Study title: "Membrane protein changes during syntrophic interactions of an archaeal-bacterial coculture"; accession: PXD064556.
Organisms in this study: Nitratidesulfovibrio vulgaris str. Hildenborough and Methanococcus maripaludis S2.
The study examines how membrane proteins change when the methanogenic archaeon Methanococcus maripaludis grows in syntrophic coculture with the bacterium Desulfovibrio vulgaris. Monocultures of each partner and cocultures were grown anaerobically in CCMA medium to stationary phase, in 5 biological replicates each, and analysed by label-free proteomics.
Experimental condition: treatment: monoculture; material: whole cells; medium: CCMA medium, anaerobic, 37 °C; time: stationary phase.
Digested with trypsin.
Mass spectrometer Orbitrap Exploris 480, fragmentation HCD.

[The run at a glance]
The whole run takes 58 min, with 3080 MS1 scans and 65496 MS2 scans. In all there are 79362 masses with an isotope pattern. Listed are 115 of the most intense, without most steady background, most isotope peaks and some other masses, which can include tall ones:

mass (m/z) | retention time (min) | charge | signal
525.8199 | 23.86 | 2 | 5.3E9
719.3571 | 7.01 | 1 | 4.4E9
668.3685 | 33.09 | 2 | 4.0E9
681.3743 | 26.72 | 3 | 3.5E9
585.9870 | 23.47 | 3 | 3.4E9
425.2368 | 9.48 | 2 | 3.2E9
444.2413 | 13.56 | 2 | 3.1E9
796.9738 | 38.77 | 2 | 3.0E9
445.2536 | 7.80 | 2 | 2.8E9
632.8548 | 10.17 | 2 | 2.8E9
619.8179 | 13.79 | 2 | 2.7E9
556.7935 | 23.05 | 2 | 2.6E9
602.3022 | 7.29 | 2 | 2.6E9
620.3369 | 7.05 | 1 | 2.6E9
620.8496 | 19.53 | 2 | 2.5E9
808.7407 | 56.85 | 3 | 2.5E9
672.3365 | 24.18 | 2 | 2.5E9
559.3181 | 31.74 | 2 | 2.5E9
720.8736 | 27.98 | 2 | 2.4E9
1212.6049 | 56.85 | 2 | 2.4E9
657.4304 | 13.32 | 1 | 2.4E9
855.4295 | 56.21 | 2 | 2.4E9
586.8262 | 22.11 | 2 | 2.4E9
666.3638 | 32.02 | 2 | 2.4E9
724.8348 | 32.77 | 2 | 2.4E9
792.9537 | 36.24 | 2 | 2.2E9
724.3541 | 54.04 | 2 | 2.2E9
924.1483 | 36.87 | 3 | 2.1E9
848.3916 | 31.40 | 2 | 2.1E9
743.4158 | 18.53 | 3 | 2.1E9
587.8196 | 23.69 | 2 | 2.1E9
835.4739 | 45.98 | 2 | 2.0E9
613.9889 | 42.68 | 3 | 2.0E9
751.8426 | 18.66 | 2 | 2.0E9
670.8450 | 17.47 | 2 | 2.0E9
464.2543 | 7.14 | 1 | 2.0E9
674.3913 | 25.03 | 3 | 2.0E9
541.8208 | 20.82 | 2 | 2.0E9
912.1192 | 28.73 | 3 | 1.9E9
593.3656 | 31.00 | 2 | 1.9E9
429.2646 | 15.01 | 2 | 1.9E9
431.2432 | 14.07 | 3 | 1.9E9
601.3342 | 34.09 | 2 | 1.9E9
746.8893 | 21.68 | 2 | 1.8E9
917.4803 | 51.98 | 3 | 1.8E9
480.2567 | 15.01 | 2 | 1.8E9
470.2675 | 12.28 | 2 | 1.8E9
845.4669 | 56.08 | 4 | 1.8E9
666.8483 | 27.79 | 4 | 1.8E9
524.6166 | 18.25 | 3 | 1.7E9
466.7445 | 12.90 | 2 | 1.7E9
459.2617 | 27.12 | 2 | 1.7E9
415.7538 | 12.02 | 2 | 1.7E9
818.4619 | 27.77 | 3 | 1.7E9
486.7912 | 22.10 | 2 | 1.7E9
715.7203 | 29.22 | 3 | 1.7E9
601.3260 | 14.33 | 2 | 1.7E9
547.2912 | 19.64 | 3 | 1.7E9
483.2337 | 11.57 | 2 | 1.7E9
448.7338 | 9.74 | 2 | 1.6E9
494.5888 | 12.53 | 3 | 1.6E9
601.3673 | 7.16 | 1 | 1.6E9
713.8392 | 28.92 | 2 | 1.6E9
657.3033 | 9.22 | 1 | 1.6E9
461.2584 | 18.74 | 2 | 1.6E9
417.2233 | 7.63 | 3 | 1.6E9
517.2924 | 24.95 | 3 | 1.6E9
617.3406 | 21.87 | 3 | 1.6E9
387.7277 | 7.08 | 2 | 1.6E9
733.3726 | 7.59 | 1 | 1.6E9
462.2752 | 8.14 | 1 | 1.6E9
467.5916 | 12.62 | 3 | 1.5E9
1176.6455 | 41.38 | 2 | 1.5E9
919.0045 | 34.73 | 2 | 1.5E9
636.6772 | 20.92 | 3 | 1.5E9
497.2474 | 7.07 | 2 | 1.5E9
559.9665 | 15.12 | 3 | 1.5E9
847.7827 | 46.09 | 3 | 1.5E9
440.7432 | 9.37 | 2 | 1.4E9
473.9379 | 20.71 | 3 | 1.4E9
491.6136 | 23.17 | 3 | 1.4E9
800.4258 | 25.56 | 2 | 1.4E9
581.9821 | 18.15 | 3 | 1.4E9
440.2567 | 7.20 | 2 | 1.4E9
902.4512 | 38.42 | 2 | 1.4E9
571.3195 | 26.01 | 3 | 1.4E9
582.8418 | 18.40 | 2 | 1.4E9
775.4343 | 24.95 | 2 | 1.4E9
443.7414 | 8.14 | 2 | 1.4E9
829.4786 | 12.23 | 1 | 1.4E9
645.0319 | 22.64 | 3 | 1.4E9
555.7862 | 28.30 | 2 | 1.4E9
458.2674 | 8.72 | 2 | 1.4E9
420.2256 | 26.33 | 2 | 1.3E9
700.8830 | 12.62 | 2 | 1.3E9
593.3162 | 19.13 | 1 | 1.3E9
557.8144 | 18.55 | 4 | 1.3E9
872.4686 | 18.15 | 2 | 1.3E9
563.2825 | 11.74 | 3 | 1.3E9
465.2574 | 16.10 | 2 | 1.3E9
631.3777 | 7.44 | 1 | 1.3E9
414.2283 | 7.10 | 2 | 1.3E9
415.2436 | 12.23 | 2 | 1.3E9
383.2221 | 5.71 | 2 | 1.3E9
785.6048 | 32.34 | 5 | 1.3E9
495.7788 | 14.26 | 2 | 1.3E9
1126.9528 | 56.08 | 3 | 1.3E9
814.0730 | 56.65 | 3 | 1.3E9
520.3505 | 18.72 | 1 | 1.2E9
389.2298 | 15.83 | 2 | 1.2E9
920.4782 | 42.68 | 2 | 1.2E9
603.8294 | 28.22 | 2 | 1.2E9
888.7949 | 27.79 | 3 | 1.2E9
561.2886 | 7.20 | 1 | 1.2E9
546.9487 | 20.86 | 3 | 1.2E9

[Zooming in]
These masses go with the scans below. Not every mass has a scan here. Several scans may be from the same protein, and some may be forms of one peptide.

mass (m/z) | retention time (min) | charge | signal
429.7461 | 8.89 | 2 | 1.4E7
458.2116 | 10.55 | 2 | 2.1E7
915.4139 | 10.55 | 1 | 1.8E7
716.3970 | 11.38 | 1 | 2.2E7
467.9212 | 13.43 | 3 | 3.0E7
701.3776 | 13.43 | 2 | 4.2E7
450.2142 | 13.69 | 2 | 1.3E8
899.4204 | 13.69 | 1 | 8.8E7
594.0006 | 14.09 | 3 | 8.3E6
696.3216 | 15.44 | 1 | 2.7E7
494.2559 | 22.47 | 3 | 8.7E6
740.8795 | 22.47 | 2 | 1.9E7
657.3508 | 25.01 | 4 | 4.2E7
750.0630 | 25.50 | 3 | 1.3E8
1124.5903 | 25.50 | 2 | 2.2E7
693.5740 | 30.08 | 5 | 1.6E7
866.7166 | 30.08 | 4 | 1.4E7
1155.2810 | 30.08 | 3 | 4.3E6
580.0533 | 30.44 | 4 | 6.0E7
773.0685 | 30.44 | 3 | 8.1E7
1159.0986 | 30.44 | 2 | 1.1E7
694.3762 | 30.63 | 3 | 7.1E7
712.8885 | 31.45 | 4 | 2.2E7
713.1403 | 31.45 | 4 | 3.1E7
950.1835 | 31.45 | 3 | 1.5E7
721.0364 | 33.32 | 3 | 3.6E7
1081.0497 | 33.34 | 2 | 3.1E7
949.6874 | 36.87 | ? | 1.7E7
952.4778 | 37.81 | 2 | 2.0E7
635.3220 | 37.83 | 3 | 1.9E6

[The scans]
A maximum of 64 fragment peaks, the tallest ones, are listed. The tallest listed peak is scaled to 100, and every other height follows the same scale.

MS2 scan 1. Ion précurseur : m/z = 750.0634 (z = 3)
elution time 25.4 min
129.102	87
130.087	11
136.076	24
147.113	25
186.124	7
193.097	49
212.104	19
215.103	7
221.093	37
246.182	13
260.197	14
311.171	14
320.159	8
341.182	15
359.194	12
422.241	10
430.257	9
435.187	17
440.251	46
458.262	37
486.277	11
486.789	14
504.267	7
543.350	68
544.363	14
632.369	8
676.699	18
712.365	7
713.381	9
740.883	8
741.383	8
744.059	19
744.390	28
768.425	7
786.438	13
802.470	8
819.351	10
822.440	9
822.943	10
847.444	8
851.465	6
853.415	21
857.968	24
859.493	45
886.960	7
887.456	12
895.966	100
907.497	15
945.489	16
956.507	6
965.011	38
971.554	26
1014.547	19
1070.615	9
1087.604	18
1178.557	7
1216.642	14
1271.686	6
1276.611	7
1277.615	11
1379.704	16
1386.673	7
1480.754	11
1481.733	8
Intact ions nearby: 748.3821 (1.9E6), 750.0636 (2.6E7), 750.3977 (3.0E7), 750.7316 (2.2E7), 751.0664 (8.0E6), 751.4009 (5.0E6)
Likeliest peptide: GYVDVANKMEAVGKQDPSVIK - confident, 99%
Peak annotations:
129.102 → y1-H2O
543.350 → y5
193.097 → a2
965.011 → y18(2+)
221.093 → b2
744.390 → prec-NH3(3+)
971.554 → y9
147.113 → y1
136.076 → immonium Y
857.968 → y16(2+)
853.415 → b16(2+)
1014.547 → y19(2+)
744.059 → prec-H2O(3+)
676.699 → y19(3+)
435.187 → b4
907.497 → y17(2+)
260.197 → y2
786.438 → y7
130.087 → y1-NH3
1277.615 → b12
486.277 → y9(2+)
822.943 → y15(2+) 13C
822.440 → y15(2+)
1070.615 → y10
320.159 → b3
1178.557 → b11
768.425 → y7-H2O
215.103 → internal VD
186.124 → internal GK
956.507 → y18-NH3(2+)
Probable second peptide in the scan: ETKVPNVTYEDIGGLKEEVK/3 at m/z 750.06, with y2 246.182, b3 359.194, b4 458.262, y4 504.267, y7 802.470, y8 859.493, y10 1087.604, y11 1216.642, b11 1276.611, y12 1379.704, y13 1480.754

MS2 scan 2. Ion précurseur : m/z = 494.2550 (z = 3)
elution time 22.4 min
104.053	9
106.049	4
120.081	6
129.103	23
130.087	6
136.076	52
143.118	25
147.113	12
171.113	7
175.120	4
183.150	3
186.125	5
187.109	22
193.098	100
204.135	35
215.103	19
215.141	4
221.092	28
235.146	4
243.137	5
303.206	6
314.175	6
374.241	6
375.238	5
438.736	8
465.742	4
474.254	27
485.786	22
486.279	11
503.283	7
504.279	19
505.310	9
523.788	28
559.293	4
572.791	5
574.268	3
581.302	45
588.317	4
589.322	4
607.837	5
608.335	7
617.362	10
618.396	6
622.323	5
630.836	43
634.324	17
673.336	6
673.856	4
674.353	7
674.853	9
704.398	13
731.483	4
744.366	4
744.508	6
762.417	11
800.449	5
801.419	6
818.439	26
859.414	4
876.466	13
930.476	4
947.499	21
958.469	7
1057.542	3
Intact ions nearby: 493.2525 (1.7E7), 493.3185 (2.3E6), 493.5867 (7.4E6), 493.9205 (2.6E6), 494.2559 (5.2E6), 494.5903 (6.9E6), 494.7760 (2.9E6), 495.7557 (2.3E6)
Against scan 1, this peptide measures about 767.43 Da lighter. The peaks in common include that scan's b2 and y1. Moved by the same mass, divided by the ion's charge: scan 1's y9 to 204.135 (y2 here), y15(2+) to 438.736 (y8(2+) here), y16(2+) to 474.254 (y9(2+) here), y17(2+) to 523.788 (y10(2+) here), y18(2+) to 581.302 (y11(2+) here).
Likeliest peptide: GYVDVANKMEAVGK - confident, 99%
Peak annotations:
193.098 → a2
136.076 → immonium Y
581.302 → y11(2+)
630.836 → y12(2+)
204.135 → y2
523.788 → y10(2+)
221.092 → b2
474.254 → y9(2+)
143.118 → internal VA-CO
129.103 → y1-H2O
187.109 → y2-NH3
947.499 → y9
215.103 → internal VD
634.324 → y6
876.466 → y8
147.113 → y1
762.417 → y7
104.053 → immonium M
438.736 → y8(2+)
503.283 → y5
171.113 → internal VA
374.241 → y4
130.087 → y1-NH3
303.206 → y3
186.125 → y2-H2O
243.137 → y5-H2O(2+)
572.791 → y11-NH3(2+)
622.323 → y12-NH3(2+)
930.476 → y9-NH3
465.742 → y9-NH3(2+)

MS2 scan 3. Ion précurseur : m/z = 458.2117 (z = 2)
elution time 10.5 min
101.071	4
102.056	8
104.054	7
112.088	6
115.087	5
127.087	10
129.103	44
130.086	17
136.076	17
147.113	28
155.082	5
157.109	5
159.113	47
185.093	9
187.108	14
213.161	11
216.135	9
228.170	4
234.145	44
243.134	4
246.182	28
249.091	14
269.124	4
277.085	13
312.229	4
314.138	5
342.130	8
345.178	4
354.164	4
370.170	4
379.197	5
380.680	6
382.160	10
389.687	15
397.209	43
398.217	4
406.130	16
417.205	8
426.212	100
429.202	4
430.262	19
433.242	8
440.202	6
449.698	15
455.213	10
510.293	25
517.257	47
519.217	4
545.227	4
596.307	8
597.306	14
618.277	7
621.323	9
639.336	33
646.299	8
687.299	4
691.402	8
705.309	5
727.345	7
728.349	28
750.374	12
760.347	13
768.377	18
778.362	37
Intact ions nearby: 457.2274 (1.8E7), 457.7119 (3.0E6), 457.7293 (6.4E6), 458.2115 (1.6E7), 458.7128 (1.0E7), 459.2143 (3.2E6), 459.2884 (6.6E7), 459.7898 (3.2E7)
Likeliest peptide: M[+15.9949]EEIYSK - confident, 99%
Peak annotations:
426.212 → prec-CH4SO(2+)
234.145 → y2
129.103 → y1-H2O
397.209 → y3
639.336 → y5
147.113 → y1
510.293 → y4
768.377 → y6
130.086 → y1-NH3
136.076 → immonium Y
406.130 → b3
449.698 → prec-NH3(2+)
249.091 → a2
277.085 → b2
750.374 → y6-H2O
455.213 → b4-CH4SO
621.323 → y5-H2O
216.135 → y2-H2O
342.130 → b3-CH4SO
102.056 → immonium E
618.277 → b5-CH4SO
104.054 → immonium M
705.309 → b6-CH4SO
379.197 → y3-H2O
519.217 → b4

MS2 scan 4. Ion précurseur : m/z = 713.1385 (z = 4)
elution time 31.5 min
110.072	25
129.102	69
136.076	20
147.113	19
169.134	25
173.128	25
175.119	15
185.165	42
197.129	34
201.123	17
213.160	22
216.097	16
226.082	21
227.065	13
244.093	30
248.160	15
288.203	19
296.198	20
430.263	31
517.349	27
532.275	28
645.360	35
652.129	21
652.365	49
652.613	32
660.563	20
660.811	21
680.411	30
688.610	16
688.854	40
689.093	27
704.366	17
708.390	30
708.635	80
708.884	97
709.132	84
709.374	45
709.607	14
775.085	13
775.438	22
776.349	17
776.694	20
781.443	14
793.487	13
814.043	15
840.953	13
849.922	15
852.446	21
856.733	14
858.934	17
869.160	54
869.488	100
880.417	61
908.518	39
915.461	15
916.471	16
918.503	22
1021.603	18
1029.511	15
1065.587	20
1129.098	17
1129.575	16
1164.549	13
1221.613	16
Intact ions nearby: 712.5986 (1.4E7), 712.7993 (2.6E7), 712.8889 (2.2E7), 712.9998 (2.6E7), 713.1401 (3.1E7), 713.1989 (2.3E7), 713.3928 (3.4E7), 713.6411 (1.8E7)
Likeliest peptide: QDPSVIKLHKDSINAHFDILSELTK at M+1 - possible, 50% or QDPSVIKLHKDSIN[+0.9840]AHFDILSELTK - unlikely, 10%
Peak annotations under the best match:
869.488 → y23(3+) 13C
708.884 → prec-NH3(4+) 13C
709.132 → prec-NH3(4+) 13C2
708.635 → prec-NH3(4+)
129.102 → y1-H2O
869.160 → y23(3+)
244.093 → b2
708.390 → prec-H2O(4+)
110.072 → immonium H
918.503 → y8
226.082 → b2-H2O
1065.587 → y9
147.113 → y1
216.097 → a2
248.160 → y2
227.065 → b2-NH3

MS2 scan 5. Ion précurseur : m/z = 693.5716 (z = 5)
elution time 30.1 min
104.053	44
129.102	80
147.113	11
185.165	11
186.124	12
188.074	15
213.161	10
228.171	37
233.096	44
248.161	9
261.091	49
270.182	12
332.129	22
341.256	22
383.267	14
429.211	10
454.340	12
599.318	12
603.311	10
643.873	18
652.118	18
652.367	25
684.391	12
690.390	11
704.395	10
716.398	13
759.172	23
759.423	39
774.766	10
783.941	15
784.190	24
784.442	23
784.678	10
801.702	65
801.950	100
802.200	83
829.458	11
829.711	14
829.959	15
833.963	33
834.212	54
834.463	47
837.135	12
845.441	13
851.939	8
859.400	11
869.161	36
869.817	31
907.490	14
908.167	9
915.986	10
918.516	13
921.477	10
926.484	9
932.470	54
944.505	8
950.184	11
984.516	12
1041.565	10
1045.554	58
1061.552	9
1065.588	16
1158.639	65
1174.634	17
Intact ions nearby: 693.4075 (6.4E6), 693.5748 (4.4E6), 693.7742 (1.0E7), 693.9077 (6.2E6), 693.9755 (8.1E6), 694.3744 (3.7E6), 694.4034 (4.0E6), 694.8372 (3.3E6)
Likeliest peptide: MEAVGKQDPSVIKLHKDSINAHFDILSELTK - probable, 90%
Peak annotations:
129.102 → y1-H2O
261.091 → b2
233.096 → a2
104.053 → immonium M
332.129 → b3
341.256 → internal VIK
1065.588 → y9
907.490 → y24(3+)
918.516 → y8
984.516 → y17(2+)
454.340 → internal VIKL
859.400 → b8
950.184 → y25(3+)
147.113 → y1
429.211 → internal GKQD
915.986 → y16(2+)
774.766 → y20(3+)
248.161 → y2
851.939 → y15(2+)
Probable second peptide in the scan: VILDEITVVSGNK/2 at m/z 693.90, with b2 213.161, y7 704.395, b7 784.442, y10 1061.552, y11 1174.634

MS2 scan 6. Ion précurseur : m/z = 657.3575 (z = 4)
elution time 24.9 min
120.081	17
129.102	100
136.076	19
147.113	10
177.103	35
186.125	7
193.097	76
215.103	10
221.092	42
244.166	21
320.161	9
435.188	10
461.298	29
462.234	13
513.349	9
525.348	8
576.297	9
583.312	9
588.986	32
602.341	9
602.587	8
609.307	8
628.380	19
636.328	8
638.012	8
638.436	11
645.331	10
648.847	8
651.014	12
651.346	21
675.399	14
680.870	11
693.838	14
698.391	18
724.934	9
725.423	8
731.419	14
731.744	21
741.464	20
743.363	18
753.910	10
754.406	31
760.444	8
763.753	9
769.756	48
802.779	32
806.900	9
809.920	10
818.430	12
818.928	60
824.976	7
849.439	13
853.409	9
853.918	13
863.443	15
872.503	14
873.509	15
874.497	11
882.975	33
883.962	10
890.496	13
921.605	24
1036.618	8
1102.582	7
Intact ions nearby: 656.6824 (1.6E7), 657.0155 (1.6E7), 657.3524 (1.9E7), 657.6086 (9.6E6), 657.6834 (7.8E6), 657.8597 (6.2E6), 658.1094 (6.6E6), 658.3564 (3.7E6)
Relative to scan 1, this peptide measures about 378.23 Da heavier. Recurring here: scan 1's b2, b3, b4, b16(2+) and y1. Moved by the same mass, divided by the ion's charge: that scan's y2 to 638.436 (y5 here), y9(2+) to 675.399 (y12(2+) here), y19(3+) to 802.779 (y22(3+) here).
Likeliest peptide: GYVDVANKMEAVGKQDPSVIKLHK - confident, 99%
Peak annotations:
129.102 → y1-H2O
193.097 → a2
769.756 → y21(3+)
221.092 → b2
802.779 → y22(3+)
461.298 → y8(2+)
136.076 → immonium Y
698.391 → y19(3+)
675.399 → y12(2+)
731.419 → y20(3+)
890.496 → y16(2+)
853.918 → b16(2+) 13C
638.436 → y5
435.188 → b4
147.113 → y1
320.161 → b3
853.409 → b16(2+)
724.934 → y13(2+)
1036.618 → y9
525.348 → y4
824.976 → y15(2+)
Probable second peptide in the scan: GFKEFKETEMIDRLPK/3 at m/z 656.68, with y2 244.166, b4 462.234, y4 513.349, b5 609.307, y5 628.380, y6 741.464, y7 872.503

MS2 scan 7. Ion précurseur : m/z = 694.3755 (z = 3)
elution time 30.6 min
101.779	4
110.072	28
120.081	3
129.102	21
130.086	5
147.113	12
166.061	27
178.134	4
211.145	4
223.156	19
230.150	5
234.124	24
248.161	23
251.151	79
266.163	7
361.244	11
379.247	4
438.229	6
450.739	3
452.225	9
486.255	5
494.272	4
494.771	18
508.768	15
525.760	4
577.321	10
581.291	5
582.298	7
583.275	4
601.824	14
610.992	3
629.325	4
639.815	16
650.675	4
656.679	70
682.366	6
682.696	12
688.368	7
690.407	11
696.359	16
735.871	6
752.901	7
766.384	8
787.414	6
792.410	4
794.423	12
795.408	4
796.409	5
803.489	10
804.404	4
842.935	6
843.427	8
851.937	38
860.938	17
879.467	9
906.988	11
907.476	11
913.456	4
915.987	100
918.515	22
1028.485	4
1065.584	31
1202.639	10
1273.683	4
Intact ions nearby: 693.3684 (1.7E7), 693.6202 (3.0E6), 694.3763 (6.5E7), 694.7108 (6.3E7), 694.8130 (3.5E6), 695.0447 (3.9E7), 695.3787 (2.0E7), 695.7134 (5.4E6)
Against scan 5, this peptide measures about 1382.72 Da lighter. Shared peaks include scan 5's y1, y2, y8, y9, y15(2+) and y16(2+).
Likeliest peptide: LHKDSINAHFDILSELTK - confident, 99%
Peak annotations:
915.987 → y16(2+)
251.151 → b2
656.679 → y17(3+)
851.937 → y15(2+)
1065.584 → y9
110.072 → immonium H
248.161 → y2
918.515 → y8
129.102 → y1-H2O
223.156 → a2
860.938 → b15(2+)
696.359 → b12(2+)
639.815 → b11(2+)
508.768 → b9(2+)
601.824 → y10(2+)
794.423 → y14(2+)
147.113 → y1
690.407 → y6
907.476 → y16-NH3(2+)
361.244 → y3
906.988 → y16-H2O(2+)
577.321 → y5
803.489 → y7
1202.639 → y10
879.467 → b8
843.427 → y15-NH3(2+)
752.901 → b13(2+)
582.298 → b10(2+)
266.163 → internal HK
688.368 → prec-H2O(3+)
787.414 → b14-H2O(2+)
842.935 → y15-H2O(2+)
130.086 → y1-NH3
230.150 → y2-H2O
796.409 → b14(2+)
379.247 → b3
494.272 → b4
1273.683 → y11
120.081 → immonium F
610.992 → y16(3+)

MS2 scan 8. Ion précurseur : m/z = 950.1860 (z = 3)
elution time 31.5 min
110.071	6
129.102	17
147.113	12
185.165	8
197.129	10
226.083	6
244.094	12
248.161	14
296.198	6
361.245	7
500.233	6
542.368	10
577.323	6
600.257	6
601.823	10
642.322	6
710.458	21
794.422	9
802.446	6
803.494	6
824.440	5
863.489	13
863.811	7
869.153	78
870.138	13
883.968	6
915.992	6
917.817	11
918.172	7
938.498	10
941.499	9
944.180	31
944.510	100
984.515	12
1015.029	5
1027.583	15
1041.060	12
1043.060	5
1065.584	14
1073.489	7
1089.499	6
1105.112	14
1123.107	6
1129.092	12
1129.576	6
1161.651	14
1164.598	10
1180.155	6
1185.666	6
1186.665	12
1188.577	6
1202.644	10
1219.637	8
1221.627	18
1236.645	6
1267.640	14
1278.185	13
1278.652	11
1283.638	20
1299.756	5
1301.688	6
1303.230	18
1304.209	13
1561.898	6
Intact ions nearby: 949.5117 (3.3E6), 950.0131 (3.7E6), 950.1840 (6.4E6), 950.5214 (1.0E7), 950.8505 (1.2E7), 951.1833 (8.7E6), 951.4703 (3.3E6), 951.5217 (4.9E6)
Relative to scan 5, the neutral mass is about 615.29 Da lighter. The peaks in common include scan 5's y1, y2, y9, y16(2+) and y17(2+).
Likeliest peptide: QDPSVIKLHKDSINAHFDILSELTK - confident, 99%
Peak annotations:
944.510 → prec-NH3(3+)
869.153 → y23(3+)
944.180 → prec-H2O(3+)
1303.230 → y23(2+)
129.102 → y1-H2O
1065.584 → y9
1105.112 → y19(2+)
1161.651 → y20(2+)
248.161 → y2
863.489 → b8-H2O
147.113 → y1
984.515 → y17(2+)
1041.060 → y18(2+)
244.094 → b2
601.823 → y10(2+)
1202.644 → y10
794.422 → y14(2+)
361.245 → y3
226.083 → b2-H2O
577.323 → y5
883.968 → b16-NH3(2+)
803.494 → y7
110.071 → immonium H
915.992 → y16(2+)
1015.029 → b18-NH3(2+)

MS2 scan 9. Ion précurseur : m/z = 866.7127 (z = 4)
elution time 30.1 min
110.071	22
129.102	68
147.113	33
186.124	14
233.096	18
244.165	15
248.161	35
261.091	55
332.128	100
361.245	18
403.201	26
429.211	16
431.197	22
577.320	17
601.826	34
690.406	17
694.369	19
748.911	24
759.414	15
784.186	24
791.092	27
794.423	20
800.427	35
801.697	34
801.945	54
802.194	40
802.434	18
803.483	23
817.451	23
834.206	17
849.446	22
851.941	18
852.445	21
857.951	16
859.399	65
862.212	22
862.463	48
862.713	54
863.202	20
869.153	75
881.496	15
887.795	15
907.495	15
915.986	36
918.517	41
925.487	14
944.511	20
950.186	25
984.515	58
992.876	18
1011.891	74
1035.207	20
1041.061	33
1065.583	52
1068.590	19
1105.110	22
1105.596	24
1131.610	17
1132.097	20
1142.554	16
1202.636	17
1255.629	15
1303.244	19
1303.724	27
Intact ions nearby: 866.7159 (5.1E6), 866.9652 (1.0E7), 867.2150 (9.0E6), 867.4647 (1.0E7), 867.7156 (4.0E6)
Same neutral mass as scan 5, in a different charge state and at about the same time. Recurring here: scan 5's y2, y8, y9, y15(2+), y16(2+), y17(2+), y24(3+) and y25(3+).
Likeliest peptide: MEAVGKQDPSVIKLHKDSINAHFDILSELTK - confident, 99%
Peak annotations:
332.128 → b3
869.153 → y23(3+)
1011.891 → y27(3+)
129.102 → y1-H2O
859.399 → b8
984.515 → y17(2+)
261.091 → b2
801.945 → y29(4+) 13C
862.713 → prec-NH3(4+) 13C
1065.583 → y9
862.463 → prec-NH3(4+)
918.517 → y8
802.194 → y29(4+) 13C2
915.986 → y16(2+)
248.161 → y2
800.427 → b22(3+)
801.697 → y29(4+)
601.826 → y10(2+)
147.113 → y1
1041.061 → y18(2+)
403.201 → a4
950.186 → y25(3+)
748.911 → b14(2+)
803.483 → y7
817.451 → b15(2+)
849.446 → b23(3+)
431.197 → b4
862.212 → prec-H2O(4+)
1105.110 → y19(2+)
110.071 → immonium H
852.445 → y15(2+) 13C
1035.207 → b28(3+)
794.423 → y14(2+)
1068.590 → y29(3+)
694.369 → y12(2+)
992.876 → y26(3+)
233.096 → a2
361.245 → y3
851.941 → y15(2+)
690.406 → y6
1131.610 → b21(2+)
577.320 → y5
1202.636 → y10
429.211 → internal GKQD
1142.554 → b11
887.795 → b24(3+)
881.496 → b16(2+)
1255.629 → b12
907.495 → y24(3+)
186.124 → internal GK
925.487 → b25(3+)

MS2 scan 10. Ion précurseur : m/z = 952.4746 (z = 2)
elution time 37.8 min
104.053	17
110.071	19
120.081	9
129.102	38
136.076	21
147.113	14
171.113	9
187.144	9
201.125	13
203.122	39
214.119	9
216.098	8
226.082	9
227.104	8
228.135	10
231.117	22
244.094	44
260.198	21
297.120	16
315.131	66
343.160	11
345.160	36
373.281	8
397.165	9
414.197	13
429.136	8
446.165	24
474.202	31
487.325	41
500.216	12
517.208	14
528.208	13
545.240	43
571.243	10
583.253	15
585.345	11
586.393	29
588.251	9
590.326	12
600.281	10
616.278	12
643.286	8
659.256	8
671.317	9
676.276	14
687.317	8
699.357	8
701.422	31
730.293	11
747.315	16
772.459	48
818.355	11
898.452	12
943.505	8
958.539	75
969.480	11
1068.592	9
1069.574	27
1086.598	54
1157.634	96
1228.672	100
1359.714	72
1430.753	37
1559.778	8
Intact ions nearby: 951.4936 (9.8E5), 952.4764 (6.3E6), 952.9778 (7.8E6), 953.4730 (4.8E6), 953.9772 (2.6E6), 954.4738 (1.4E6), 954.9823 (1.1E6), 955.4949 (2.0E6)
Likeliest peptide: MVNEAMAAQWADVNIIK - confident, 99%
Peak annotations:
1228.672 → y11
1157.634 → y10
958.539 → y8
1359.714 → y12
315.131 → internal NEA
1086.598 → y9
772.459 → y7
244.094 → internal NE
545.240 → b5
487.325 → y4
203.122 → a2
129.102 → y1-H2O
1430.753 → y13
345.160 → b3
701.422 → y6
474.202 → b4
586.393 → y5
1069.574 → y9-NH3
231.117 → b2
260.198 → y2
104.053 → immonium M
747.315 → b7
297.120 → internal NEA-H2O
676.276 → b6
147.113 → y1
414.197 → internal VNEA
528.208 → b5-NH3
818.355 → b8
730.293 → b7-NH3
343.160 → internal VNE
228.135 → internal NI
226.082 → internal NE-H2O
1068.592 → y9-H2O
214.119 → internal VN
216.098 → internal NE-CO
659.256 → b6-NH3
373.281 → y3

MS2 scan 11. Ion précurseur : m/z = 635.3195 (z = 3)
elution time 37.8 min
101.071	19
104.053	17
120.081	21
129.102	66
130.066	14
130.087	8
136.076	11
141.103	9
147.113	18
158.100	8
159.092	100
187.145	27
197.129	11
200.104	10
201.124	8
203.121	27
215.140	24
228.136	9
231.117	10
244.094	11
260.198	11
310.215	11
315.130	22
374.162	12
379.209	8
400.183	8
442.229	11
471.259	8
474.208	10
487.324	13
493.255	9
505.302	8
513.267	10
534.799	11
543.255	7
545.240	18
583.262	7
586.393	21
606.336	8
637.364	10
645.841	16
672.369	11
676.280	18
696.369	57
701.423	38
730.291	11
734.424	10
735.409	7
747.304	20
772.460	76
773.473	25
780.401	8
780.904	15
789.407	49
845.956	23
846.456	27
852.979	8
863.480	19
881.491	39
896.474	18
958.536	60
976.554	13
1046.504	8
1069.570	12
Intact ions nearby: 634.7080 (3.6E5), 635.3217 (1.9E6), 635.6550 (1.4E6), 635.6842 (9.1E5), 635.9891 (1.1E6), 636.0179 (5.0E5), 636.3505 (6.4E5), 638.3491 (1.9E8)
The same neutral mass as scan 10, in a different charge state and at about the same time. The peaks in common include that scan's b6, y1, y2, y4, y5, y6, y7 and y8.
Likeliest peptide: MVNEAMAAQWADVNIIK - confident, 99%
Peak annotations:
159.092 → immonium W
772.460 → y7
129.102 → y1-H2O
958.536 → y8
701.423 → y6
187.145 → y3(2+)
203.121 → a2
315.130 → internal NEA
586.393 → y5
101.071 → immonium Q
676.280 → b6
545.240 → b5
147.113 → y1
104.053 → immonium M
780.904 → y14(2+) 13C
487.324 → y4
1069.570 → y9-NH3
260.198 → y2
534.799 → y9-H2O(2+)
442.229 → internal DVNI
730.291 → b7-NH3
244.094 → internal NE
200.104 → internal AQ
231.117 → b2
474.208 → b4
228.136 → internal NI
400.183 → internal ADVN
780.401 → y14(2+)
471.259 → y8-NH3(2+)
130.087 → y1-NH3
Probable second peptide in the scan: LTLWTENAIEKINGRF/3 at m/z 635.68, with b2 215.140, y3 379.209, y4 493.255, y5 606.336, y7 863.480, y8 976.554

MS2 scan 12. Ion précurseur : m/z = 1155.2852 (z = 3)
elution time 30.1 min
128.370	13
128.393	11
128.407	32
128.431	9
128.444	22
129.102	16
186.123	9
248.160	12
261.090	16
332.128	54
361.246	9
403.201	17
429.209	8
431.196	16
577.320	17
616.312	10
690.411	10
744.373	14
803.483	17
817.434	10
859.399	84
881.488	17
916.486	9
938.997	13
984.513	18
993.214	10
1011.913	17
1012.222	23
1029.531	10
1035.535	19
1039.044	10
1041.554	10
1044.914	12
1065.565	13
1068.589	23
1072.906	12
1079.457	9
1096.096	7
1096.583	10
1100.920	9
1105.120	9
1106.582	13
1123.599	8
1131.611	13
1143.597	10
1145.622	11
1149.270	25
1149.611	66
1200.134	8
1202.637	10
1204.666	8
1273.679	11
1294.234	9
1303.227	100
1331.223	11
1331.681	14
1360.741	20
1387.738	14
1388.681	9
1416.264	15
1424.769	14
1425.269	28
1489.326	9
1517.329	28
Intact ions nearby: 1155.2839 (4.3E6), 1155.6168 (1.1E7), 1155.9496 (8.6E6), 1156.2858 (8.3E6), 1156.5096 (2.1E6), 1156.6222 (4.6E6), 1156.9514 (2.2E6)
Same neutral mass as scan 9, at another charge and at about the same time. The peaks in common include scan 9's y5, y6, y7, y9, y10, y17(2+), y19(2+) and y29(3+).
Likeliest peptide: MEAVGKQDPSVIKLHKDSINAHFDILSELTK - confident, 99%
Peak annotations:
1303.227 → y23(2+)
859.399 → b8
1149.611 → prec-NH3(3+)
332.128 → b3
1517.329 → y27(2+)
1425.269 → y25(2+) 13C
1149.270 → prec-H2O(3+)
1068.589 → y29(3+)
1360.741 → y24(2+)
984.513 → y17(2+)
881.488 → b16(2+)
577.320 → y5
803.483 → y7
403.201 → a4
261.090 → b2
431.196 → b4
129.102 → y1-H2O
1416.264 → y25-NH3(2+)
744.373 → b7
1387.738 → y12
1424.769 → y25(2+)
1131.611 → b21(2+)
938.997 → b17(2+)
1065.565 → y9
248.160 → y2
1044.914 → y28(3+)
1273.679 → y11
616.312 → b6
817.434 → b15(2+)
1096.583 → y19-NH3(2+)
690.411 → y6
1202.637 → y10
1039.044 → b19(2+)
1294.234 → y23-H2O(2+)
361.246 → y3
1105.120 → y19(2+)
186.123 → internal GK
429.209 → internal GKQD
1200.134 → b22(2+)
1096.096 → b20(2+)

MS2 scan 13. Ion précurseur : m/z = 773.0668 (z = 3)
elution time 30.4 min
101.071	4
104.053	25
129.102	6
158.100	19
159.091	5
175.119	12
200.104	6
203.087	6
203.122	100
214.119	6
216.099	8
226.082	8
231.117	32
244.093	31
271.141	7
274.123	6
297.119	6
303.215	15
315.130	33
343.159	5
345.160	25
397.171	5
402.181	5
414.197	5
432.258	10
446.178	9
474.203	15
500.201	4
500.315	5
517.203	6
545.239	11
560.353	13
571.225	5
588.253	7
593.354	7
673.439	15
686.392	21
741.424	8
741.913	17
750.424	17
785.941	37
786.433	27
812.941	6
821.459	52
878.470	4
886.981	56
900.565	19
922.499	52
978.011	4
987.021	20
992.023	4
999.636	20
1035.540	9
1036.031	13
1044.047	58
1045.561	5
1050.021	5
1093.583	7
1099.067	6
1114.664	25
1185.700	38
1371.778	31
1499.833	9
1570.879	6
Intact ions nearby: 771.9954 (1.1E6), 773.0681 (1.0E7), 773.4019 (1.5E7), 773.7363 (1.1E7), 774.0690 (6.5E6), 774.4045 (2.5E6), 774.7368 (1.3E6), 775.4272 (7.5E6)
Against scan 11, this peptide measures about 413.24 Da heavier. Recurring here: that scan's b2, b4 and b5. Moved by the same mass: that scan's y1 to 560.353 (y4 here), y2 to 673.439 (y5 here), y4 to 900.565 (y7 here), y5 to 999.636 (y8 here), y6 to 1114.664 (y9 here).
Likeliest peptide: MVNEAMAAQWADVNIIKEKR - confident, 99%
Peak annotations:
203.122 → a2
1044.047 → y18(2+)
886.981 → y15(2+)
821.459 → y14(2+)
922.499 → y16(2+)
1185.700 → y10
785.941 → y13(2+)
315.130 → internal NEA
231.117 → b2
244.093 → internal NE
1371.778 → y11
1114.664 → y9
345.160 → b3
104.053 → immonium M
686.392 → y11(2+)
999.636 → y8
987.021 → y17(2+)
900.565 → y7
741.913 → y12-NH3(2+)
750.424 → y12(2+)
673.439 → y5
474.203 → b4
303.215 → y2
560.353 → y4
175.119 → y1
545.239 → b5
432.258 → y3
1499.833 → y12
216.099 → internal NE-CO
226.082 → internal NE-H2O
741.424 → y12-H2O(2+)
271.141 → internal AAQ
593.354 → y10(2+)
1093.583 → y19(2+)
274.123 → internal AMA
297.119 → internal NEA-H2O
203.087 → internal AM
1570.879 → y13
200.104 → internal AQ
214.119 → internal VN
812.941 → y14-NH3(2+)
159.091 → immonium W
402.181 → internal MAAQ
414.197 → internal VNEA
878.470 → y15-NH3(2+)
101.071 → immonium Q
978.011 → y17-H2O(2+)

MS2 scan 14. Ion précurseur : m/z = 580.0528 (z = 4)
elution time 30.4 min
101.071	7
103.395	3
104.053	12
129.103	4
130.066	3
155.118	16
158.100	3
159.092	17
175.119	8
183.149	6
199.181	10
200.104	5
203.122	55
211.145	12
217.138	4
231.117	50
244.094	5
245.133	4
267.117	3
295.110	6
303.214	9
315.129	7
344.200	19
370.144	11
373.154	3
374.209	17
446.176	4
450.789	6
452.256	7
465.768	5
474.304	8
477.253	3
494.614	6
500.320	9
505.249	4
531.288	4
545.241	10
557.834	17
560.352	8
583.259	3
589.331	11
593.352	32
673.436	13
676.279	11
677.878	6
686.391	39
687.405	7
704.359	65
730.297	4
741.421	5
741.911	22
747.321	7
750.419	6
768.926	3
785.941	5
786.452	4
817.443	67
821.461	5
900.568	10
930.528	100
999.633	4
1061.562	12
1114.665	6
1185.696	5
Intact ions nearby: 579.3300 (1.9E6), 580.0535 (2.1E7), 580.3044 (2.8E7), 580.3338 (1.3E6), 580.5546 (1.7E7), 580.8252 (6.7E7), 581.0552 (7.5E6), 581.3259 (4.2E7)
The same neutral mass as scan 13, at another charge and at about the same time. Recurring here: scan 13's y8, y9, y10, y10(2+), y11(2+), y12(2+), y13(2+) and y14(2+).
Likeliest peptide: MVNEAMAAQWADVNIIKEKR - confident, 99%
Peak annotations:
203.122 → a2
231.117 → b2
686.391 → y11(2+)
593.352 → y10(2+)
741.911 → y12-NH3(2+)
159.092 → immonium W
557.834 → y9(2+)
673.436 → y5
104.053 → immonium M
676.279 → b6
900.568 → y7
545.241 → b5
500.320 → y8(2+)
303.214 → y2
175.119 → y1
560.352 → y4
747.321 → b7
101.071 → immonium Q
315.129 → internal NEA
750.419 → y12(2+)
1114.665 → y9
677.878 → y11-NH3(2+)
450.789 → y7(2+)
200.104 → internal AQ
1185.696 → y10
244.094 → internal NE
741.421 → y12-H2O(2+)
821.461 → y14(2+)
785.941 → y13(2+)
999.633 → y8
730.297 → b7-NH3
373.154 → internal WAD
Probable second peptide in the scan: VMLIDDSIVR/2 at m/z 580.82, with b3 344.200, y4 474.304, y5 589.331, y6 704.359, y7 817.443, y8 930.528, y9 1061.562

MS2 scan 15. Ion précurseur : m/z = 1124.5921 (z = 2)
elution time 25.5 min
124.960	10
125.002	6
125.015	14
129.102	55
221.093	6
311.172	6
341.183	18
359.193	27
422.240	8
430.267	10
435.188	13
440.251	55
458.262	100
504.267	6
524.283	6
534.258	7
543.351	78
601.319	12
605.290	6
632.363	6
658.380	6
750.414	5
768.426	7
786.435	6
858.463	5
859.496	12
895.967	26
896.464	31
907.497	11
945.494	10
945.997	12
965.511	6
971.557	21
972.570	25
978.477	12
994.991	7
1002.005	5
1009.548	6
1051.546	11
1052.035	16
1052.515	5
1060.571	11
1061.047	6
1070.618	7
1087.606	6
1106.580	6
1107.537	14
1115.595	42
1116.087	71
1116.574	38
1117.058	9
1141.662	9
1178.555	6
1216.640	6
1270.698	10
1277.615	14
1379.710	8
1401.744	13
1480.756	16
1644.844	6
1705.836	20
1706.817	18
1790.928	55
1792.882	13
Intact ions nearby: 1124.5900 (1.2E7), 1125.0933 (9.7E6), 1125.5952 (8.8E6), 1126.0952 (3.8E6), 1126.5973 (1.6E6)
Same neutral mass as scan 1, at another charge and at about the same time. Recurring here: that scan's b4, b11, b12, y5, y7, y9, y10 and y17(2+).
Likeliest peptide: GYVDVANKMEAVGKQDPSVIK - confident, 99%
Peak annotations:
543.351 → y5
1116.087 → prec-NH3(2+)
129.102 → y1-H2O
1115.595 → prec-H2O(2+)
971.557 → y9
1705.836 → b16
1277.615 → b12
435.188 → b4
1401.744 → y13
978.477 → b9
907.497 → y17(2+)
1051.546 → b20(2+)
1270.698 → y12
1141.662 → y11
534.258 → b5
1070.618 → y10
768.426 → y7-H2O
994.991 → b19(2+)
1178.555 → b11
221.093 → b2
786.435 → y7
658.380 → y6
605.290 → b6
Probable second peptide in the scan: ETKVPNVTYEDIGGLKEEVK/2 at m/z 1124.59, with b3 359.193, b4 458.262, y4 504.267, y5 632.363, y8 859.496, y9 972.570, y10 1087.606, y11 1216.640, y12 1379.710, y13 1480.756, y16 1790.928

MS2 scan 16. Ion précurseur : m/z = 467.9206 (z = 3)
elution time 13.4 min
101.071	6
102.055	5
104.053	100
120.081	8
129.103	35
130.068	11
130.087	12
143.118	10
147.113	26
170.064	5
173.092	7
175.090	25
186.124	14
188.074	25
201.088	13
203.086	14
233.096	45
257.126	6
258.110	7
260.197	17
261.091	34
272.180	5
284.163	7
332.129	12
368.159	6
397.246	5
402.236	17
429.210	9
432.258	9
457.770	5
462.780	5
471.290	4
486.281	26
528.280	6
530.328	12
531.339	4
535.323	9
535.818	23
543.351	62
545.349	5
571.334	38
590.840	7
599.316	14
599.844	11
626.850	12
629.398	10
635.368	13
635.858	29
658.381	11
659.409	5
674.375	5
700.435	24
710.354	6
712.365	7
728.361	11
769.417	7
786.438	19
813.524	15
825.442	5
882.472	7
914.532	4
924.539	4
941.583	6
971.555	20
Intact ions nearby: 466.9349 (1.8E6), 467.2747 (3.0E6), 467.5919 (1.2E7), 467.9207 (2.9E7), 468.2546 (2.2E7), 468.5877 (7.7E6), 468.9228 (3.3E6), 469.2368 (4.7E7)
Against scan 1, the neutral mass is about 846.43 Da lighter. Shared peaks include scan 1's y1, y2, y5, y7, y9 and y9(2+). Shifted by that mass: scan 1's b11 to 332.129 (b3 here).
Likeliest peptide: MEAVGKQDPSVIK - confident, 99%
Peak annotations:
104.053 → immonium M
543.351 → y5
233.096 → a2
571.334 → y11(2+)
129.103 → y1-H2O
261.091 → b2
635.858 → y12(2+)
147.113 → y1
486.281 → y9(2+)
535.818 → y10(2+)
971.555 → y9
786.438 → y7
260.197 → y2
186.124 → internal GK
201.088 → internal EA
626.850 → y12-H2O(2+)
130.087 → y1-NH3
332.129 → b3
658.381 → y6
429.210 → internal GKQD
173.092 → internal EA-CO
284.163 → internal PSV
769.417 → y7-NH3
101.071 → immonium Q
102.055 → immonium E
457.770 → y8(2+)
272.180 → y5(2+)
397.246 → internal PSVI
914.532 → y8
Probable second peptide in the scan: MAEGAQLAVKPSAK/3 at m/z 467.59, with b2 203.086, y4 402.236, y5 530.328, y6 629.398, y7 700.435, y8 813.524, y9 941.583

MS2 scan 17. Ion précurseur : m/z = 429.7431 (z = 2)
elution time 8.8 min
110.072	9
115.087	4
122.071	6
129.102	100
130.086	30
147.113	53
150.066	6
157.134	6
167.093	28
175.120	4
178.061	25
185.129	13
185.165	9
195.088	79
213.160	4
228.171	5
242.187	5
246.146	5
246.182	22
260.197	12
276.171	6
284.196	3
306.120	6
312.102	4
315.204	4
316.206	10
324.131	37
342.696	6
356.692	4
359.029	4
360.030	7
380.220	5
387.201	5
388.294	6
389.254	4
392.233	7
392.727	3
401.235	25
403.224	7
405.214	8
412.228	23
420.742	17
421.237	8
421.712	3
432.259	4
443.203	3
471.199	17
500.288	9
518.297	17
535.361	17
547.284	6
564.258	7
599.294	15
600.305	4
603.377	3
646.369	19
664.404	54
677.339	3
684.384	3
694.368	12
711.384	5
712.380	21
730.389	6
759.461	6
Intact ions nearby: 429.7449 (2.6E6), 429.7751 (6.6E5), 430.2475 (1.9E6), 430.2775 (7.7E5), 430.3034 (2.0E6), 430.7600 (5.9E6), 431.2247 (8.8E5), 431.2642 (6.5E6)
Likeliest peptide: GHEFKIK - probable, 90%
Peak annotations:
129.102 → y1-H2O
195.088 → b2
664.404 → y5
147.113 → y1
324.131 → b3
130.086 → y1-NH3
167.093 → a2
401.235 → y6(2+)
712.380 → b6
420.742 → prec-H2O(2+)
535.361 → y4
518.297 → internal EFKI
471.199 → b4
599.294 → b5
260.197 → y2
694.368 → b6-H2O
110.072 → immonium H
421.237 → prec-NH3(2+)
405.214 → internal EFK
392.233 → y6-H2O(2+)
388.294 → y3
306.120 → b3-H2O
276.171 → internal FK
242.187 → y2-H2O
387.201 → internal EFK-H2O
356.692 → b6(2+)
389.254 → internal FKI
443.203 → a4
684.384 → a6

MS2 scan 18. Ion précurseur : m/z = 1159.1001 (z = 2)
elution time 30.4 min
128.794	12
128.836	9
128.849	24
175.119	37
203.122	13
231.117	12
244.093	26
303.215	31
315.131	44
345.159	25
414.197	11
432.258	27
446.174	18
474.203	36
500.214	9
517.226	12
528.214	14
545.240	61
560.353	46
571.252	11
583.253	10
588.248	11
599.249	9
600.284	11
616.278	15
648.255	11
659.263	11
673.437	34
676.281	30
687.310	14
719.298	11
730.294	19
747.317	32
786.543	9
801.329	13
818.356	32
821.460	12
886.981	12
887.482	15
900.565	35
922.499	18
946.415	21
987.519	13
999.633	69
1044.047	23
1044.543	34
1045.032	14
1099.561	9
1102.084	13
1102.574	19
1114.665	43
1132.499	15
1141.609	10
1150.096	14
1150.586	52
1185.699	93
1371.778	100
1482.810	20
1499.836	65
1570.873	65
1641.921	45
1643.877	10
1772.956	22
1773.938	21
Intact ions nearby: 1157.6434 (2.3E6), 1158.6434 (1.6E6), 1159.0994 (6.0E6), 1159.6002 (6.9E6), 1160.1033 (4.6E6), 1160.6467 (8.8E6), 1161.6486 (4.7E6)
The same neutral mass as scan 14, at another charge and at about the same time. Recurring here: scan 14's y2, y4, y5, y7, y8, y9, y10 and y14(2+).
Likeliest peptide: MVNEAMAAQWADVNIIKEKR - confident, 99%
Peak annotations:
1371.778 → y11
1185.699 → y10
999.633 → y8
1499.836 → y12
1570.873 → y13
545.240 → b5
1150.586 → prec-NH3(2+)
560.353 → y4
1641.921 → y14
315.131 → internal NEA
1114.665 → y9
175.119 → y1
474.203 → b4
900.565 → y7
1044.543 → y18(2+) 13C
673.437 → y5
818.356 → b8
747.317 → b7
303.215 → y2
676.281 → b6
432.258 → y3
244.093 → internal NE
345.159 → b3
1044.047 → y18(2+)
1772.956 → y15
946.415 → b9
1482.810 → y12-NH3
730.294 → b7-NH3
922.499 → y16(2+)
446.174 → internal NEAM
887.482 → y15(2+) 13C
1132.499 → b10
1150.096 → prec-H2O(2+)
528.214 → b5-NH3
801.329 → b8-NH3
203.122 → a2
821.460 → y14(2+)
231.117 → b2
886.981 → y15(2+)
414.197 → internal VNEA

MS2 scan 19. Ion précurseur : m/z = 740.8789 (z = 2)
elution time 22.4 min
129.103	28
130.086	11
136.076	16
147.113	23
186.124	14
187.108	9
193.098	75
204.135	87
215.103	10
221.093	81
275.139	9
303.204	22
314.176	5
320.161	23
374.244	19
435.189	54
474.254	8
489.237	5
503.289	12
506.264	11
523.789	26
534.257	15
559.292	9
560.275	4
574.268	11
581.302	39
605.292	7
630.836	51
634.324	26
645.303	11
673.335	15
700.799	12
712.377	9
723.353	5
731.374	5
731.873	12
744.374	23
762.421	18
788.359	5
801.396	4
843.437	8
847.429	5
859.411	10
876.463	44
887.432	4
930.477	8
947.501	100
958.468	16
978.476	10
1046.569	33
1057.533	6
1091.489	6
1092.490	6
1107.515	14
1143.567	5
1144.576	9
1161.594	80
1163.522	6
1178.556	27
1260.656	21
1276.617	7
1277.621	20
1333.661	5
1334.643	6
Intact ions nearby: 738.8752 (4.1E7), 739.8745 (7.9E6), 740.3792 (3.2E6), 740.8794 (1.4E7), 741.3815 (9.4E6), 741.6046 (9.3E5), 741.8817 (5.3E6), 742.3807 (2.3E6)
The same neutral mass as scan 2, in a different charge state and at about the same time. The peaks in common include that scan's y6, y7, y8, y9, y9(2+), y10(2+), y11(2+) and y12(2+).
Likeliest peptide: GYVDVANKMEAVGK - confident, 99%
Peak annotations:
947.501 → y9
204.135 → y2
221.093 → b2
1161.594 → y11
193.098 → a2
435.189 → b4
630.836 → y12(2+)
876.463 → y8
581.302 → y11(2+)
1046.569 → y10
129.103 → y1-H2O
1178.556 → b11
523.789 → y10(2+)
634.324 → y6
320.161 → b3
147.113 → y1
303.204 → y3
1260.656 → y12
1277.621 → b12
374.244 → y4
762.421 → y7
136.076 → immonium Y
534.257 → b5
1107.515 → b10
186.124 → y2-H2O
731.873 → prec-H2O(2+)
506.264 → a5
130.086 → y1-NH3
978.476 → b9
215.103 → internal VD
187.108 → y2-NH3
1144.576 → y11-NH3
930.477 → y9-NH3
474.254 → y9(2+)
605.292 → b6
1334.643 → b13
847.429 → b8

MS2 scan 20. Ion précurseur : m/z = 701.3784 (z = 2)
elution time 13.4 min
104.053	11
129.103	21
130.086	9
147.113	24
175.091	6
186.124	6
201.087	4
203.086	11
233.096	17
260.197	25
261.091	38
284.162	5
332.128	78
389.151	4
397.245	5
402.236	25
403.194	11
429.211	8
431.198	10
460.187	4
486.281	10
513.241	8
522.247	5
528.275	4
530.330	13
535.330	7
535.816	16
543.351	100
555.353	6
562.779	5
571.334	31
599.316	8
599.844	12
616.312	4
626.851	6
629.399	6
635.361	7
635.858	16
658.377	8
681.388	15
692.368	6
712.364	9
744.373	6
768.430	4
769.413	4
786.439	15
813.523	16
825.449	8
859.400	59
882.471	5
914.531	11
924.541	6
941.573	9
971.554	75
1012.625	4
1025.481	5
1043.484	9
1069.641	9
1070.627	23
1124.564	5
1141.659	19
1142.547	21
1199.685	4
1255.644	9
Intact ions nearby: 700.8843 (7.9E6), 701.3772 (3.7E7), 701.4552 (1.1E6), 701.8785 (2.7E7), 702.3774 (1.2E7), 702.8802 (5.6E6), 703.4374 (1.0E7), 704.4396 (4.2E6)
The same neutral mass as scan 16, in a different charge state and at about the same time. Recurring here: that scan's y6, y7, y8, y9, y9(2+), y10(2+), y11(2+) and y12(2+).
Likeliest peptide: MEAVGKQDPSVIK - confident, 99%
Peak annotations:
543.351 → y5
332.128 → b3
971.554 → y9
859.400 → b8
261.091 → b2
571.334 → y11(2+)
260.197 → y2
147.113 → y1
1070.627 → y10
1142.547 → b11
129.103 → y1-H2O
1141.659 → y11
233.096 → a2
535.816 → y10(2+)
635.858 → y12(2+)
786.439 → y7
104.053 → immonium M
914.531 → y8
431.198 → b4
486.281 → y9(2+)
130.086 → y1-NH3
1043.484 → b10
1255.644 → b12
429.211 → internal GKQD
513.241 → b10-H2O(2+)
658.377 → y6
692.368 → prec-H2O(2+)
744.373 → b7
186.124 → internal GK
626.851 → y12-H2O(2+)
522.247 → b10(2+)
562.779 → b11-H2O(2+)
284.162 → internal PSV
1025.481 → b10-H2O
397.245 → internal PSVI
769.413 → y7-NH3
201.087 → internal EA
768.430 → y7-H2O
616.312 → b6
Probable second peptide in the scan: MAEGAQLAVKPSAK/2 at m/z 700.88, with b2 203.086, b4 389.151, y4 402.236, b5 460.187, y5 530.330, y6 629.399, y8 813.523, y11 1069.641

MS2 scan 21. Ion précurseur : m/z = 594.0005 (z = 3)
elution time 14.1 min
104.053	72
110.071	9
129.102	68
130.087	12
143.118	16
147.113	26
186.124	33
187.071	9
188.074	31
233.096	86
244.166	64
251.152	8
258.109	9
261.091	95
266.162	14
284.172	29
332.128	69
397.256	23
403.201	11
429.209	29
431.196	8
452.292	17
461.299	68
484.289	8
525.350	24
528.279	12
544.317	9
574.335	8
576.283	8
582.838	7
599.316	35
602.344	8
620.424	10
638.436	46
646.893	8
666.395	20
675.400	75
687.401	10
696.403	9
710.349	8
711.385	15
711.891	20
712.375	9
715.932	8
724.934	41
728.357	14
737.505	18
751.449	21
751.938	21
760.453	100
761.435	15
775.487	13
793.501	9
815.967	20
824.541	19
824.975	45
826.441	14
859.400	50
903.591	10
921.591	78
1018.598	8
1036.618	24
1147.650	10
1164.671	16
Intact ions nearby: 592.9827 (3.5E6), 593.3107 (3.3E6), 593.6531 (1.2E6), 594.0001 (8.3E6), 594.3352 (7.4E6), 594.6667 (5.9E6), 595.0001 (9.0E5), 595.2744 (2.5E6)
Compared with scan 20, the neutral mass is about 378.24 Da heavier. Shared peaks include that scan's b2, b3, b4, b8 and y1. Moved by the same mass, divided by the ion's charge: that scan's y2 to 638.436 (y5 here), y5 to 921.591 (y8 here), y6 to 1036.618 (y9 here), y7 to 1164.671 (y10 here), y9(2+) to 675.400 (y12(2+) here).
Likeliest peptide: MEAVGKQDPSVIKLHK - confident, 99%
Peak annotations:
760.453 → y14(2+)
261.091 → b2
233.096 → a2
921.591 → y8
675.400 → y12(2+)
104.053 → immonium M
332.128 → b3
461.299 → y8(2+)
129.102 → y1-H2O
859.400 → b8
638.436 → y5
824.975 → y15(2+)
724.934 → y13(2+)
186.124 → internal GK
429.209 → internal GKQD
284.172 → y2
147.113 → y1
525.350 → y4
1036.618 → y9
397.256 → y3
751.449 → y14-H2O(2+)
751.938 → y14-NH3(2+)
815.967 → y15-H2O(2+)
666.395 → y12-H2O(2+)
824.541 → y7
737.505 → y6
452.292 → y8-H2O(2+)
1164.671 → y10
266.162 → y2-H2O
130.087 → y1-NH3
403.201 → a4
1147.650 → y10-NH3
110.071 → immonium H
715.932 → y13-H2O(2+)
646.893 → y11(2+)
431.196 → b4
251.152 → internal LH
1018.598 → y9-H2O
582.838 → y10(2+)

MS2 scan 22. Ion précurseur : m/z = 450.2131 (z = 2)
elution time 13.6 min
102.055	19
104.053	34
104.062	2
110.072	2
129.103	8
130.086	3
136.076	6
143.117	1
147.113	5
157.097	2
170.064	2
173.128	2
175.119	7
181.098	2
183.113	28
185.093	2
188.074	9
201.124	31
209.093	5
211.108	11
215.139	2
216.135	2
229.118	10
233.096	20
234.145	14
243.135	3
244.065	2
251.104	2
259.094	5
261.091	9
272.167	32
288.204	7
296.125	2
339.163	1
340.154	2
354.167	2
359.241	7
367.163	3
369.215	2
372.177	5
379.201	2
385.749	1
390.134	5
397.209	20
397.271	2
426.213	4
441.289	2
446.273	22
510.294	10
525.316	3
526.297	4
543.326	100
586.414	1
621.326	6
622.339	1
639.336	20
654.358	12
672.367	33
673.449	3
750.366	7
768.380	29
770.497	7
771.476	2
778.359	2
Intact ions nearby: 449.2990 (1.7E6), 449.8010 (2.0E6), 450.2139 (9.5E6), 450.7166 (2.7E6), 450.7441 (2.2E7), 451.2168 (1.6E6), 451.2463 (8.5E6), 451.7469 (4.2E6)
Relative to scan 3, the neutral mass is about 16.00 Da lighter. Recurring here: scan 3's y1, y2, y3, y4, y5 and y6. Shifted by that mass: scan 3's b2 to 261.091, b3 to 390.134.
Likeliest peptide: MEEIYSK - confident, 99%
Peak annotations:
104.053 → immonium M
768.380 → y6
639.336 → y5
397.209 → y3
233.096 → a2
102.055 → immonium E
234.145 → y2
510.294 → y4
261.091 → b2
129.103 → y1-H2O
750.366 → y6-H2O
621.326 → y5-H2O
136.076 → immonium Y
147.113 → y1
390.134 → b3
372.177 → internal EEI
130.086 → y1-NH3
379.201 → y3-H2O
216.135 → y2-H2O
354.167 → internal EEI-H2O

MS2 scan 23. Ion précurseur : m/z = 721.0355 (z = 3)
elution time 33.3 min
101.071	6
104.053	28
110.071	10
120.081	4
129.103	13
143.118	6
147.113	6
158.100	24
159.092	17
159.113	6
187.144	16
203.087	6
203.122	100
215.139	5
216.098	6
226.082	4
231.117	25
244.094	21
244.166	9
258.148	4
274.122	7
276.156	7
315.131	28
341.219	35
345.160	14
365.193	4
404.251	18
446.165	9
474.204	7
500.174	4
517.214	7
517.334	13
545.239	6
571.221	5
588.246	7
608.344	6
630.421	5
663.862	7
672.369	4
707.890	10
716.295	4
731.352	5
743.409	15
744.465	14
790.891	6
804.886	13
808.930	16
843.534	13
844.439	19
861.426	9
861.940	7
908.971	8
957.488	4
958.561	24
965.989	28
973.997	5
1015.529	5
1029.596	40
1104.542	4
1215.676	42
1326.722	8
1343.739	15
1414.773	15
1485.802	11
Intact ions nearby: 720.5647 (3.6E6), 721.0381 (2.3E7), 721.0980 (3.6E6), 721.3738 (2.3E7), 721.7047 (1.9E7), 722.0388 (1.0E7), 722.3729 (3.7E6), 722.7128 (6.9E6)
Compared with scan 13, the neutral mass is about 156.09 Da lighter. Recurring here: scan 13's b2, b3, b4 and b5. Shifted by that mass: that scan's y3 to 276.156 (y2 here), y4 to 404.251 (y3 here), y5 to 517.334 (y4 here), y7 to 744.465 (y6 here), y8 to 843.534 (y7 here).
Likeliest peptide: MVNEAMAAQWADVNIIKEK - confident, 99%
Peak annotations:
203.122 → a2
1215.676 → y10
1029.596 → y9
341.219 → internal NII
315.131 → internal NEA
104.053 → immonium M
965.989 → y17(2+)
231.117 → b2
958.561 → y8
244.094 → internal NE
404.251 → y3
159.092 → immonium W
808.930 → y14(2+)
1414.773 → y12
1343.739 → y11
743.409 → y13(2+)
345.160 → b3
744.465 → y6
843.534 → y7
517.334 → y4
129.103 → y1-H2O
1485.802 → y13
707.890 → y12(2+)
1326.722 → y11-NH3
908.971 → y16(2+)
274.122 → internal AMA
663.862 → y11-NH3(2+)
474.204 → b4
276.156 → y2
216.098 → internal NE-CO
101.071 → immonium Q
545.239 → b5
608.344 → y10(2+)
147.113 → y1
203.087 → internal AM
1015.529 → y18(2+)
630.421 → y5
672.369 → y11(2+)
226.082 → internal NE-H2O
258.148 → y2-H2O

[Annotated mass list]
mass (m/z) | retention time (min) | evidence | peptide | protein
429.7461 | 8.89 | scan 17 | GHEFKIK | DUF2193 domain-containing protein (Q6LYM9)
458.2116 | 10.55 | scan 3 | M[+15.9949]EEIYSK | DUF2193 domain-containing protein (Q6LYM9)
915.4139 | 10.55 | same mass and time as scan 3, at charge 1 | M[+15.9949]EEIYSK | DUF2193 domain-containing protein (Q6LYM9)
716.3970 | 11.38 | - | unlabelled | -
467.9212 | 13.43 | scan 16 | MEAVGKQDPSVIK | DUF2193 domain-containing protein (Q6LYM9)
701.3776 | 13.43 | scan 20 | MEAVGKQDPSVIK | DUF2193 domain-containing protein (Q6LYM9)
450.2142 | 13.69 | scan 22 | MEEIYSK | DUF2193 domain-containing protein (Q6LYM9)
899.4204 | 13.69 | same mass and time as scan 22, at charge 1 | MEEIYSK | DUF2193 domain-containing protein (Q6LYM9)
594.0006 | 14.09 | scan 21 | MEAVGKQDPSVIKLHK | DUF2193 domain-containing protein (Q6LYM9)
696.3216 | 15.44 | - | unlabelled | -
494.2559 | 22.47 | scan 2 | GYVDVANKMEAVGK | DUF2193 domain-containing protein (Q6LYM9)
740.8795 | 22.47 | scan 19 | GYVDVANKMEAVGK | DUF2193 domain-containing protein (Q6LYM9)
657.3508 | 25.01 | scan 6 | GYVDVANKMEAVGKQDPSVIKLHK | DUF2193 domain-containing protein (Q6LYM9)
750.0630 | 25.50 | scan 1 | GYVDVANKMEAVGKQDPSVIK | DUF2193 domain-containing protein (Q6LYM9)
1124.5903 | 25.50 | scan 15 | GYVDVANKMEAVGKQDPSVIK | DUF2193 domain-containing protein (Q6LYM9)
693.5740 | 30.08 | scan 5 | MEAVGKQDPSVIKLHKDSINAHFDILSELTK | DUF2193 domain-containing protein (Q6LYM9)
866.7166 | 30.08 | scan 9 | MEAVGKQDPSVIKLHKDSINAHFDILSELTK | DUF2193 domain-containing protein (Q6LYM9)
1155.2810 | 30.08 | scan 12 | MEAVGKQDPSVIKLHKDSINAHFDILSELTK | DUF2193 domain-containing protein (Q6LYM9)
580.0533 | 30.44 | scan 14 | MVNEAMAAQWADVNIIKEKR | DUF2193 domain-containing protein (Q6LYM9)
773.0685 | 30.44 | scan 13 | MVNEAMAAQWADVNIIKEKR | DUF2193 domain-containing protein (Q6LYM9)
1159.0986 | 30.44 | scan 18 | MVNEAMAAQWADVNIIKEKR | DUF2193 domain-containing protein (Q6LYM9)
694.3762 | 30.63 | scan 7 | LHKDSINAHFDILSELTK | DUF2193 domain-containing protein (Q6LYM9)
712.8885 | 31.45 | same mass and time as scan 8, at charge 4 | QDPSVIKLHKDSINAHFDILSELTK | DUF2193 domain-containing protein (Q6LYM9)
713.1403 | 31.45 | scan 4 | QDPSVIKLHKDSINAHFDILSELTK at M+1 (uncertain) | DUF2193 domain-containing protein (Q6LYM9), if the peptide is right
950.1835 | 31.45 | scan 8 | QDPSVIKLHKDSINAHFDILSELTK | DUF2193 domain-containing protein (Q6LYM9)
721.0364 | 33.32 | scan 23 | MVNEAMAAQWADVNIIKEK | DUF2193 domain-containing protein (Q6LYM9)
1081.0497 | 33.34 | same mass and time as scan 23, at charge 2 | MVNEAMAAQWADVNIIKEK | DUF2193 domain-containing protein (Q6LYM9)
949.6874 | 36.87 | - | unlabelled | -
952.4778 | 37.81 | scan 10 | MVNEAMAAQWADVNIIK | DUF2193 domain-containing protein (Q6LYM9)
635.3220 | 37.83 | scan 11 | MVNEAMAAQWADVNIIK | DUF2193 domain-containing protein (Q6LYM9)

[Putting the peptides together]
- Scans 1, 2, 3, 5, 6, 7, 8, 9, 10, 11, 12, 13, 14, 15, 16, 17, 18, 19, 20, 21, 22 and 23: 13 peptides of DUF2193 domain-containing protein (MMP0961, Q6LYM9). These scans cover residues 1-34 and 38-76 of its 499 residues. Scan 4 may belong here too.